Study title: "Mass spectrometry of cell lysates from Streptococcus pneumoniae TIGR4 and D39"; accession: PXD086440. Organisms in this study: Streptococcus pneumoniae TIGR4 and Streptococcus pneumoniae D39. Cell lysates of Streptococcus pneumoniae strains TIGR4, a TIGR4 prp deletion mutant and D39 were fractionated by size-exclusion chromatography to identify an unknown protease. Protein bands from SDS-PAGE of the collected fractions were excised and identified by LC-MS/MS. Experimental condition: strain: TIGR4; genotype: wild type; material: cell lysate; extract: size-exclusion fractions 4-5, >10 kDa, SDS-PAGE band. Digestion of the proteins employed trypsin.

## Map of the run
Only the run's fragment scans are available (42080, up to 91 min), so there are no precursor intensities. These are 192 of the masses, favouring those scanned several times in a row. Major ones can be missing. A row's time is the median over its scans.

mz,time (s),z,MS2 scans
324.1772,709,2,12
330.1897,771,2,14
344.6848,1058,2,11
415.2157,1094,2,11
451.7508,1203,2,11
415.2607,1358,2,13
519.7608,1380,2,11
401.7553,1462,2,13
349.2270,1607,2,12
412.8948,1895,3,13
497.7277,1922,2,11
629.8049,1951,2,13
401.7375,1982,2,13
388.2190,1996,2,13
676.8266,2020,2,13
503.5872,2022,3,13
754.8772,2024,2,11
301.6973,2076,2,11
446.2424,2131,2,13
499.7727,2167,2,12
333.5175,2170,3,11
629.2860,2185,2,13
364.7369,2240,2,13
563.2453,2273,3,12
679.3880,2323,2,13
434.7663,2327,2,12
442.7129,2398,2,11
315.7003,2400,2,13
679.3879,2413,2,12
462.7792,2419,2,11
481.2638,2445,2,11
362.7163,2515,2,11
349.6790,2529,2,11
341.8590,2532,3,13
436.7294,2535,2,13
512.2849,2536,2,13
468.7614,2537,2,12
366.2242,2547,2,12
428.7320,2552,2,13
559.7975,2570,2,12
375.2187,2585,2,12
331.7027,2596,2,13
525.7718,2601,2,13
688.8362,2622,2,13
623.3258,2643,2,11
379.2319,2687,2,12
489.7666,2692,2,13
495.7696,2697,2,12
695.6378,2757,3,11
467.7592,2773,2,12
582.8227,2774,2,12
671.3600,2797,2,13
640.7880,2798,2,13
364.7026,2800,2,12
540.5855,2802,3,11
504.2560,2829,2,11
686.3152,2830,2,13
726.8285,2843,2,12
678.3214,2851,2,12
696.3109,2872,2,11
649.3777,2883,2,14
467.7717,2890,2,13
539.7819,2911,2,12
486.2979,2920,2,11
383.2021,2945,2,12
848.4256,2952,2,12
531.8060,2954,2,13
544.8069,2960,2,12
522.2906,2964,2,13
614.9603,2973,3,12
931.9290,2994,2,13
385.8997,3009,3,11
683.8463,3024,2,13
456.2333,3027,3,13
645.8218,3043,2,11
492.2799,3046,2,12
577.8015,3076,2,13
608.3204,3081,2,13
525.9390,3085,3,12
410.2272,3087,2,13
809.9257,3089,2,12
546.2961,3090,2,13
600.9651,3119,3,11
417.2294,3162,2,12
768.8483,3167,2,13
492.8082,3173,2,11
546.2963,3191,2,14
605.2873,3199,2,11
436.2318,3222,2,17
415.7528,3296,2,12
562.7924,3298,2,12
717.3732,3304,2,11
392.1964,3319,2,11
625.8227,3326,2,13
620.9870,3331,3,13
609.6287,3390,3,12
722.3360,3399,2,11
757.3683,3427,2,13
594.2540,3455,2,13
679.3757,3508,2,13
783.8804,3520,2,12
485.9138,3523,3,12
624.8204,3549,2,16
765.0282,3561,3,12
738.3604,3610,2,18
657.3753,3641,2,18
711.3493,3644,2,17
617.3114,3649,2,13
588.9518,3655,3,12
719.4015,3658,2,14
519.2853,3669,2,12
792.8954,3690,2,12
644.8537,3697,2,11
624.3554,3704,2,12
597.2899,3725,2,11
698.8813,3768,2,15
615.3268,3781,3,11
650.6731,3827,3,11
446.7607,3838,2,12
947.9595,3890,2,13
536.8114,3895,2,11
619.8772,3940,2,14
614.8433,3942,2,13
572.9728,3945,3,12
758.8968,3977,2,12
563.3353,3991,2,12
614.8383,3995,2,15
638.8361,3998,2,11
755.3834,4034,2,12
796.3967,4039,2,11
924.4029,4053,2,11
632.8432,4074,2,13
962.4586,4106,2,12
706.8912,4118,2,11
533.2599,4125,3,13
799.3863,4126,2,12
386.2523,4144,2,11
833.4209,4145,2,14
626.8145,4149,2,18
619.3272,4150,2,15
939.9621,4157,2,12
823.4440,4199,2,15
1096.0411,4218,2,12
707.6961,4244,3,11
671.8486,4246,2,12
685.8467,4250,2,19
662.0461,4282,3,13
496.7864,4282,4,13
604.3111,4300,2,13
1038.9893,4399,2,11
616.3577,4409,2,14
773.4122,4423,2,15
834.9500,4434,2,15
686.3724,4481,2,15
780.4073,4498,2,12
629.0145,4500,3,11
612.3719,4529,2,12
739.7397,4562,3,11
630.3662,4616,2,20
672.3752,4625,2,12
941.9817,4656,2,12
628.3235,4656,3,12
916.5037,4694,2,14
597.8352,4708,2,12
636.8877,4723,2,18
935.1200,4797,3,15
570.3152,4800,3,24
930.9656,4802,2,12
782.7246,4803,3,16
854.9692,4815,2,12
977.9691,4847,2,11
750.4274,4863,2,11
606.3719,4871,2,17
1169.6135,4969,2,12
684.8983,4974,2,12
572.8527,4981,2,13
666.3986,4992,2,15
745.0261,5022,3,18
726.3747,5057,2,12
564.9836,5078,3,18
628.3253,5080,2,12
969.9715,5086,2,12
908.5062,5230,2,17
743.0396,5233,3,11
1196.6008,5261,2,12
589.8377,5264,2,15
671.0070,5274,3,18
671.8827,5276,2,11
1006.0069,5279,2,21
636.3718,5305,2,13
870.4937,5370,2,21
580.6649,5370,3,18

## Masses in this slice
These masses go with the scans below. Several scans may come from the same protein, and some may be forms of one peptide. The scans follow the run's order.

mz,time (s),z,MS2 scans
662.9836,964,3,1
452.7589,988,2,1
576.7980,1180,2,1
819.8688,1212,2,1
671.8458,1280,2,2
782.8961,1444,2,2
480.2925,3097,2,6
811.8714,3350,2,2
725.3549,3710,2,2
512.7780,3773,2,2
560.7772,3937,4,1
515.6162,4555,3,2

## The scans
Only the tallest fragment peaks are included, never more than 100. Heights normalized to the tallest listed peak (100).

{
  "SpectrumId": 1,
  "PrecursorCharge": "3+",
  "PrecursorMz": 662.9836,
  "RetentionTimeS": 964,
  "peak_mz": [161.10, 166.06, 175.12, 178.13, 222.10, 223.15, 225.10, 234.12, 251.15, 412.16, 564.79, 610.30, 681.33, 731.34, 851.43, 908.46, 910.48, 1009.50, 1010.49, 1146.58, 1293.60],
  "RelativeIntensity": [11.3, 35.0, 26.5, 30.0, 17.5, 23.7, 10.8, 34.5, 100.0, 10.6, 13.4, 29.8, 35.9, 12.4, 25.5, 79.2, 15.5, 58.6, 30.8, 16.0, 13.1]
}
Interpretation: LHSTSGNGSHTGGIAGTNYR
Certainty: 90%
Next best: none in contention
From: Zinc metalloprotease ZmpB (zmpB, Q9L7Q2)
Peak identities: 251.15 -> b2, 908.46 -> y9, 1009.50 -> y10, 681.33 -> y6, 610.30 -> y5, 175.12 -> y1, 851.43 -> y8, 223.15 -> a2, 1146.58 -> y11, 731.34 -> y15++, 225.10 -> int HS

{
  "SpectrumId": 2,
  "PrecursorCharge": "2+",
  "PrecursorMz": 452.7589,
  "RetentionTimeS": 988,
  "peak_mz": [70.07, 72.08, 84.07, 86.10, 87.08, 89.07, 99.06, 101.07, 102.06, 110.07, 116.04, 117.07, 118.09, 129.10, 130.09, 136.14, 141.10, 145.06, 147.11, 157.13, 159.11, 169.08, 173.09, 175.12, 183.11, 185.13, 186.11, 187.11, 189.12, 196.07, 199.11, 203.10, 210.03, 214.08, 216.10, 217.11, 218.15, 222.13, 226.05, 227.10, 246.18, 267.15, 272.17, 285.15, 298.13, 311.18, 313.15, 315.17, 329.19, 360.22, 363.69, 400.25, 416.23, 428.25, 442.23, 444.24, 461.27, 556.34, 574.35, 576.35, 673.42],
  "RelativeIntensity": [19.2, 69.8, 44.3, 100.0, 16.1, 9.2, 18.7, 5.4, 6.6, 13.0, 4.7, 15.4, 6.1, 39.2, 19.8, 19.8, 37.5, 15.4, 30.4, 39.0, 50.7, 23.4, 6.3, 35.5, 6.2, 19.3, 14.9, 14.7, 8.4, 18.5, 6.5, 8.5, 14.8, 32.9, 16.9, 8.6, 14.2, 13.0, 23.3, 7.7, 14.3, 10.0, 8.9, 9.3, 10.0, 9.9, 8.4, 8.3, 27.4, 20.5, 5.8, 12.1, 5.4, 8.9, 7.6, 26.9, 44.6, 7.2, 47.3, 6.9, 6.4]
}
Interpretation: GSSVITNVK
Certainty: 99%
Next best: none in contention
From: Zinc metalloprotease ZmpB (zmpB, Q9L7Q2)
Peak identities: 86.10 -> imm L/I, 72.08 -> imm V, 574.35 -> y5, 461.27 -> y4, 214.08 -> b3-H2O, 147.11 -> y1, 444.24 -> b5, 360.22 -> y3, 130.09 -> y1-NH3, 117.07 -> a2, 145.06 -> b2, 246.18 -> y2, 313.15 -> b4-H2O, 315.17 -> int TNV, 556.34 -> y5-H2O, 673.42 -> y6

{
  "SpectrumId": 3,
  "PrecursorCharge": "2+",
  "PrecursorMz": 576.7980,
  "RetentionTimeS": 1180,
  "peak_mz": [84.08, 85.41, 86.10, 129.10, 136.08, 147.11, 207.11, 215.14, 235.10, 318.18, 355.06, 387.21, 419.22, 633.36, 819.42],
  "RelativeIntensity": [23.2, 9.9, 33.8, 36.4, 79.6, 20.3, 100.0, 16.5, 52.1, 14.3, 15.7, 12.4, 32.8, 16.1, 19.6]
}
Interpretation: AYVDATITGNK
Certainty: 99%
Next best: none in contention
From: Zinc metalloprotease ZmpB (zmpB, Q9L7Q2)
Peak identities: 207.11 -> a2, 136.08 -> imm Y, 235.10 -> b2, 129.10 -> y1-H2O, 86.10 -> imm L/I, 419.22 -> y4, 84.08 -> imm K-NH3, 147.11 -> y1, 819.42 -> y8, 215.14 -> int TI, 633.36 -> y6, 318.18 -> y3

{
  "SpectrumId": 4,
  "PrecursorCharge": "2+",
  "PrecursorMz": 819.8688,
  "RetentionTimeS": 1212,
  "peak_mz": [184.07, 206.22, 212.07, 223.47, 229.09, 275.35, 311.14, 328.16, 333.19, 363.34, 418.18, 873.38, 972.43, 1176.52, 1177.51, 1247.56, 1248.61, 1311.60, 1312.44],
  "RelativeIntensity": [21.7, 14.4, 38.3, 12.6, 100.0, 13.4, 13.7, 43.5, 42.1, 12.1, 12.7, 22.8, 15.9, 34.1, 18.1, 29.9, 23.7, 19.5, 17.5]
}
Interpretation: NNVAGFVNNM[Oxidation]NDGTR
Certainty: 60%
Next best: none in contention
From: Zinc metalloprotease ZmpB (zmpB, Q9L7Q2), if the peptide is right
Peak identities: 229.09 -> b2, 328.16 -> b3, 333.19 -> y3, 212.07 -> b2-NH3, 873.38 -> y8-CH4SO, 311.14 -> b3-NH3

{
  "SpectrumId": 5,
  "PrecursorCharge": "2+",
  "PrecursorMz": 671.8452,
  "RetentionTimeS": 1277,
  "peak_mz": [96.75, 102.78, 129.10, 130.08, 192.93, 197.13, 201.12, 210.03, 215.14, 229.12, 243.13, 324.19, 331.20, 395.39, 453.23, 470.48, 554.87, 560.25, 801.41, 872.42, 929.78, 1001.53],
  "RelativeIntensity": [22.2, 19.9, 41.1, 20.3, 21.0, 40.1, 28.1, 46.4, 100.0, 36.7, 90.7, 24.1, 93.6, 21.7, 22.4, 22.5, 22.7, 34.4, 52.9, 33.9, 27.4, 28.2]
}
Interpretation: ELVEAIQNDPSK
Certainty: 90%
Next best: none in contention
From: Zinc metalloprotease ZmpB (zmpB, Q9L7Q2)
Peak identities: 215.14 -> a2, 331.20 -> y3, 243.13 -> b2, 801.41 -> y7, 129.10 -> y1-H2O, 324.19 -> b3-H2O, 453.23 -> b4-H2O

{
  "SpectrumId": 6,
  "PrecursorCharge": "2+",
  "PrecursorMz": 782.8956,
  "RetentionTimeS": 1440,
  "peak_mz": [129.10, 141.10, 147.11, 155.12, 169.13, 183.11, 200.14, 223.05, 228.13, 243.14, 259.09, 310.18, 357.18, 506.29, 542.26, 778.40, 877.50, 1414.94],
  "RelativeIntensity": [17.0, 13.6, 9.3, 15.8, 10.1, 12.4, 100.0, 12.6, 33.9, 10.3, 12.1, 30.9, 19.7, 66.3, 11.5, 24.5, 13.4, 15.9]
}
Interpretation: NIEETTVNGTPVYK
Certainty: 90%
Next best: none in contention
From: Zinc metalloprotease ZmpB (zmpB, Q9L7Q2)
Peak identities: 200.14 -> a2, 506.29 -> y4, 228.13 -> b2, 310.18 -> y2, 778.40 -> y7, 357.18 -> b3, 129.10 -> y1-H2O, 259.09 -> int EE, 243.14 -> int IE, 147.11 -> y1

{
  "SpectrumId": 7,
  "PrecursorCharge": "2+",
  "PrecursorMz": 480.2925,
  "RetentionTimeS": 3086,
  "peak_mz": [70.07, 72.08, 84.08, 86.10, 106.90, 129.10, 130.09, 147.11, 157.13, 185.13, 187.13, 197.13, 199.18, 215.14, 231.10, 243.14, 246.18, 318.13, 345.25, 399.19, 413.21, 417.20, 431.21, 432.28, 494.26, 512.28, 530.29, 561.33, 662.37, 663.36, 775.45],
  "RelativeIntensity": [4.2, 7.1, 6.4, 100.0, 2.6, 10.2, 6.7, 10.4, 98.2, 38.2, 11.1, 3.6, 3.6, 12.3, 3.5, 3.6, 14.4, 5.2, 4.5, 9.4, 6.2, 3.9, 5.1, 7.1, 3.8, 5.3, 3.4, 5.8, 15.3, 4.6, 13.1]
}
Interpretation: ALLTESVVK
Certainty: 99%
Next best: none in contention
From: Zinc metalloprotease ZmpB (zmpB, Q9L7Q2)
Peak identities: 86.10 -> imm L/I, 157.13 -> a2, 185.13 -> b2, 662.37 -> y6, 246.18 -> y2, 775.45 -> y7, 215.14 -> int LT, 147.11 -> y1, 129.10 -> y1-H2O, 432.28 -> y4, 72.08 -> imm V, 130.09 -> y1-NH3, 84.08 -> imm K-NH3, 561.33 -> y5, 318.13 -> int TES, 431.21 -> int LTES, 345.25 -> y3, 417.20 -> int TESV, 197.13 -> int LT-H2O, 231.10 -> int TE

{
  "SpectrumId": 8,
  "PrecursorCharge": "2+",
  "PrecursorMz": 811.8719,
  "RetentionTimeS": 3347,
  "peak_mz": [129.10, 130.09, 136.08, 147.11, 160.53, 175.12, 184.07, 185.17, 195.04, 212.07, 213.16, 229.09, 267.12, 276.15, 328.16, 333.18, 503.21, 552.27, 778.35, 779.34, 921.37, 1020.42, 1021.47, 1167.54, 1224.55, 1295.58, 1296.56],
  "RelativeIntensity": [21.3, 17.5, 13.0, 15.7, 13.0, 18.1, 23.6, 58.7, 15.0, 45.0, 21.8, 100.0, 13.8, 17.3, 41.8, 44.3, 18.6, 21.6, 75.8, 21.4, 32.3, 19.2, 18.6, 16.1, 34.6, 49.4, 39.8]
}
Interpretation: NNVAGFVNNMNDGTR
Certainty: 99%
Next best: none in contention
From: Zinc metalloprotease ZmpB (zmpB, Q9L7Q2)
Peak identities: 229.09 -> b2, 1295.58 -> y12, 212.07 -> b2-NH3, 333.18 -> y3, 328.16 -> b3, 1224.55 -> y11, 921.37 -> y8, 175.12 -> y1, 1167.54 -> y10

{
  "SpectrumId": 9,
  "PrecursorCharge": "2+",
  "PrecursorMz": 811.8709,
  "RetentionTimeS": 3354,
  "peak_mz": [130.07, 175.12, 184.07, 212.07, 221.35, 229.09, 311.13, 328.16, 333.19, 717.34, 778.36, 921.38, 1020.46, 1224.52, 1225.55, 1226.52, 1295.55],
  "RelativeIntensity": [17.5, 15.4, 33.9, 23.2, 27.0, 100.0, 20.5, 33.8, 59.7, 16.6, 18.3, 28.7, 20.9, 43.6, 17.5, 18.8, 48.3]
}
Same precursor as scan 8 and at about the same time. Recurring here: that scan's b2, b3, y1, y3 and y8.
Interpretation: NNVAGFVNNMNDGTR
Certainty: 99%
Next best: none in contention
From: Zinc metalloprotease ZmpB (zmpB, Q9L7Q2)
Peak identities: 229.09 -> b2, 333.19 -> y3, 1224.52 -> y11, 328.16 -> b3, 921.38 -> y8, 212.07 -> b2-NH3, 1020.46 -> y9, 311.13 -> b3-NH3, 175.12 -> y1

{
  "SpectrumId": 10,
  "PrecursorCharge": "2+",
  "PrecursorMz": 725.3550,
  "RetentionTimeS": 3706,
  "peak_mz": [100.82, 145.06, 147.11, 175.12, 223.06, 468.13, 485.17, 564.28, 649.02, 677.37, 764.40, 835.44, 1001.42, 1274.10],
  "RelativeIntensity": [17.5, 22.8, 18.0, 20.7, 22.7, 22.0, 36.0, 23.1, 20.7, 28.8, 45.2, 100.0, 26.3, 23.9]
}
Interpretation: SGQDNIASLANTMK
Certainty: 90%
Next best: none in contention
From: Zinc metalloprotease ZmpB (zmpB, Q9L7Q2)
Peak identities: 835.44 -> y8, 764.40 -> y7, 485.17 -> b5-NH3, 677.37 -> y6, 564.28 -> y5, 145.06 -> b2, 147.11 -> y1

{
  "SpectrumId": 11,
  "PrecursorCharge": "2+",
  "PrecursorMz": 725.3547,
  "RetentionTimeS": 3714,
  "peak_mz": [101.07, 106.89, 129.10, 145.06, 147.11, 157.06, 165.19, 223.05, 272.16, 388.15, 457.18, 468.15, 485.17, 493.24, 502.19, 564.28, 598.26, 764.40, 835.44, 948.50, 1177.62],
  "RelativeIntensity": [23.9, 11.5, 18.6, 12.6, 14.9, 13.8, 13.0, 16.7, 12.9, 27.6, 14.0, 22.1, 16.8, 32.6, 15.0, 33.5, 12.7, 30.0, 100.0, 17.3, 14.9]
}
Same precursor as scan 10 and at about the same time. The peaks in common include scan 10's b2, y1, y5, y7 and y8.
Interpretation: SGQDNIASLANTMK
Certainty: 99%
Next best: none in contention
From: Zinc metalloprotease ZmpB (zmpB, Q9L7Q2)
Peak identities: 835.44 -> y8, 564.28 -> y5, 493.24 -> y4, 764.40 -> y7, 388.15 -> b4, 101.07 -> imm Q, 129.10 -> y1-H2O, 485.17 -> b5-NH3, 502.19 -> b5, 147.11 -> y1, 272.16 -> int IAS, 145.06 -> b2

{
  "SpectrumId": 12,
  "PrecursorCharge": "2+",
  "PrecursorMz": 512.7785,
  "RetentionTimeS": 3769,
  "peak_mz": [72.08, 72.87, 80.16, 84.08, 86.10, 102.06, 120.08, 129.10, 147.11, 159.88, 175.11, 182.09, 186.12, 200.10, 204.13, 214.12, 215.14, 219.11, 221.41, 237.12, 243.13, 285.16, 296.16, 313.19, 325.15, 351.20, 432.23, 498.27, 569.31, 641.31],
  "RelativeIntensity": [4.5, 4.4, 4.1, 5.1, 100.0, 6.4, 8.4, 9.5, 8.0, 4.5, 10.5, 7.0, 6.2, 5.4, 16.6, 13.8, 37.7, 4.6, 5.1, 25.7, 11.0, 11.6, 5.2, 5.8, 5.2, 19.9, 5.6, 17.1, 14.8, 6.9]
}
Interpretation: IENVAFFGK
Certainty: 99%
Next best: none in contention
From: Zinc metalloprotease ZmpB (zmpB, Q9L7Q2)
Peak identities: 86.10 -> imm L/I, 215.14 -> a2, 351.20 -> y3, 498.27 -> y4, 204.13 -> y2, 569.31 -> y5, 214.12 -> int NV, 285.16 -> y5++, 243.13 -> b2, 129.10 -> y1-H2O, 120.08 -> imm F, 147.11 -> y1, 102.06 -> imm E, 186.12 -> y2-H2O, 84.08 -> imm K-NH3, 219.11 -> int AF, 72.08 -> imm V

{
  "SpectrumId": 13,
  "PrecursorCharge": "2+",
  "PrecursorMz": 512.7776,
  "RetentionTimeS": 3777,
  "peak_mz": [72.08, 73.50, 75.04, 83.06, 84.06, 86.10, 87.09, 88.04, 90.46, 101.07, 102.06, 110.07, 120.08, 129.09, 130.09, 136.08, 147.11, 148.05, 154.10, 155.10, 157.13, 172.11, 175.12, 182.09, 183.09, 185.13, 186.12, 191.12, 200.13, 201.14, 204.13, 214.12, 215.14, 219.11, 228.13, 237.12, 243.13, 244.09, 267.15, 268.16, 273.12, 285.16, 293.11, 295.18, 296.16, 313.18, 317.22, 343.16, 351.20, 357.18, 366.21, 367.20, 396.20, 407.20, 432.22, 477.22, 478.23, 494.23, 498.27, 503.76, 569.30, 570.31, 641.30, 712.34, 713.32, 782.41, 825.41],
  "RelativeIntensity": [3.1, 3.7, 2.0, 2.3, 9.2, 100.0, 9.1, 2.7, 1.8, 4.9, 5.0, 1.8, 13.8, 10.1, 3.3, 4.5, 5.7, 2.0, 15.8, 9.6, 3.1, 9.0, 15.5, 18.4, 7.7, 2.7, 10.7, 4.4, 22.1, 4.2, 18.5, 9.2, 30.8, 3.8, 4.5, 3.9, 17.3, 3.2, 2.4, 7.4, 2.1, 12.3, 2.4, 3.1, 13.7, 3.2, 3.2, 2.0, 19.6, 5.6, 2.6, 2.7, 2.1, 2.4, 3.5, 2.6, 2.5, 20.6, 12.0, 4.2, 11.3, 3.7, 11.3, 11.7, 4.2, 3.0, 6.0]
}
Same precursor as scan 12 and at about the same time. Recurring here: that scan's b2, y1, y2, y3, y4, y5 and y5++.
Interpretation: IENVAFFGK
Certainty: 99%
Next best: none in contention
From: Zinc metalloprotease ZmpB (zmpB, Q9L7Q2)
Peak identities: 86.10 -> imm L/I, 215.14 -> a2, 351.20 -> y3, 204.13 -> y2, 243.13 -> b2, 120.08 -> imm F, 285.16 -> y5++, 498.27 -> y4, 569.30 -> y5, 186.12 -> y2-H2O, 214.12 -> int NV, 147.11 -> y1, 357.18 -> b3, 102.06 -> imm E, 191.12 -> int AF-CO, 219.11 -> int AF, 130.09 -> y1-NH3, 244.09 -> int EN, 72.08 -> imm V, 782.41 -> y7, 343.16 -> int ENV

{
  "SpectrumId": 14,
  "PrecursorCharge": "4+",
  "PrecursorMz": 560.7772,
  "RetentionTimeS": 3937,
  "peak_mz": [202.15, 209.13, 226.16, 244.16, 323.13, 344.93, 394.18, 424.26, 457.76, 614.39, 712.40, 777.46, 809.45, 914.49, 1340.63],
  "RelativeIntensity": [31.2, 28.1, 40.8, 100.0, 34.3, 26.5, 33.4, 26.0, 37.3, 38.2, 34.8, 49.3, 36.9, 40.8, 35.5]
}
Interpretation: TADNKFEEEYVHYIEKPK
Certainty: 60%
Next best: none in contention
From: Zinc metalloprotease ZmpB (zmpB, Q9L7Q2), if the peptide is right
Peak identities: 244.16 -> y2, 777.46 -> y6, 614.39 -> y5, 457.76 -> y7++

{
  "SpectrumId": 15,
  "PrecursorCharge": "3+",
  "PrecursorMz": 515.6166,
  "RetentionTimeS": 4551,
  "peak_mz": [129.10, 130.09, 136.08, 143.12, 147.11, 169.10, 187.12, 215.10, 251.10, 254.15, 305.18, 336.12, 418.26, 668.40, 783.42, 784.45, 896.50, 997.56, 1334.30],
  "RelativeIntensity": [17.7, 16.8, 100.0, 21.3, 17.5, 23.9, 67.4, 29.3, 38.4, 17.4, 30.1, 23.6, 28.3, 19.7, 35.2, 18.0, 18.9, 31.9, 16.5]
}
Interpretation: VDYGLTLDHLIGTK
Certainty: 99%
Next best: none in contention
From: Zinc metalloprotease ZmpB (zmpB, Q9L7Q2)
Peak identities: 136.08 -> imm Y, 783.42 -> y7, 997.56 -> y9, 305.18 -> y3, 215.10 -> b2, 418.26 -> y4, 668.40 -> y6, 896.50 -> y8, 129.10 -> y1-H2O, 147.11 -> y1, 130.09 -> y1-NH3

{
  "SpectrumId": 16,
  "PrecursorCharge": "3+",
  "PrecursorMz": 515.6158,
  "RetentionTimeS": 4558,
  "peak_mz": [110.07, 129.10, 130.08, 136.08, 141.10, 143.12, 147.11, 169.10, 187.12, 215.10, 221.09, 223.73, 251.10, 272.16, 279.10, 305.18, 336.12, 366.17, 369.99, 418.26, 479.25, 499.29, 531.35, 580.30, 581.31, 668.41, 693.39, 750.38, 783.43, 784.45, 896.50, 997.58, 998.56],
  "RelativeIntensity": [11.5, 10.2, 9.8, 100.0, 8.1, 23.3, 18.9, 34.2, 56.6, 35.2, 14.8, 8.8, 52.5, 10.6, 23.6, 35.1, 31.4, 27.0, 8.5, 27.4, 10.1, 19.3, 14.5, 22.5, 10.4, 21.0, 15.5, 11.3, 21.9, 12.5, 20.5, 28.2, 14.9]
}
Same precursor as scan 15 and at about the same time. Shared peaks include scan 15's b2, y1, y3, y4, y6, y7 and y9.
Interpretation: VDYGLTLDHLIGTK
Certainty: 99%
Next best: none in contention
From: Zinc metalloprotease ZmpB (zmpB, Q9L7Q2)
Peak identities: 136.08 -> imm Y, 251.10 -> int DY-CO, 215.10 -> b2, 305.18 -> y3, 336.12 -> int DYG, 997.58 -> y9, 418.26 -> y4, 366.17 -> int LDH, 279.10 -> int DY, 783.43 -> y7, 668.41 -> y6, 499.29 -> y9++, 147.11 -> y1, 531.35 -> y5, 110.07 -> imm H, 129.10 -> y1-H2O, 130.08 -> y1-NH3

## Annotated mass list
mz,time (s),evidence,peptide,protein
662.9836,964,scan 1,LHSTSGNGSHTGGIAGTNYR,zmpB
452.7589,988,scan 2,GSSVITNVK,zmpB
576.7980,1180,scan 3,AYVDATITGNK,zmpB
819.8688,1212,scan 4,NNVAGFVNNM[Oxidation]NDGTR (uncertain),"zmpB, if the peptide is right"
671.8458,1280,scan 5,ELVEAIQNDPSK,zmpB
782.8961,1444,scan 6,NIEETTVNGTPVYK,zmpB
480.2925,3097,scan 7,ALLTESVVK,zmpB
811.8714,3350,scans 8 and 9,NNVAGFVNNMNDGTR,zmpB
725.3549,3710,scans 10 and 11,SGQDNIASLANTMK,zmpB
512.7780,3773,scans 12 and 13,IENVAFFGK,zmpB
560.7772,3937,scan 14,TADNKFEEEYVHYIEKPK (uncertain),"zmpB, if the peptide is right"
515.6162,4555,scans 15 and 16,VDYGLTLDHLIGTK,zmpB

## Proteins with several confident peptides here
- Scans 1, 2, 3, 5, 6, 7, 8, 9, 10, 11, 12, 13, 15 and 16: 10 peptides of Zinc metalloprotease ZmpB (zmpB, Q9L7Q2). These scans cover residues 706-719, 760-771, 839-861, 870-913, 919-929 and 939-961 of its 1906 residues. Scans 4 and 14 may belong here too.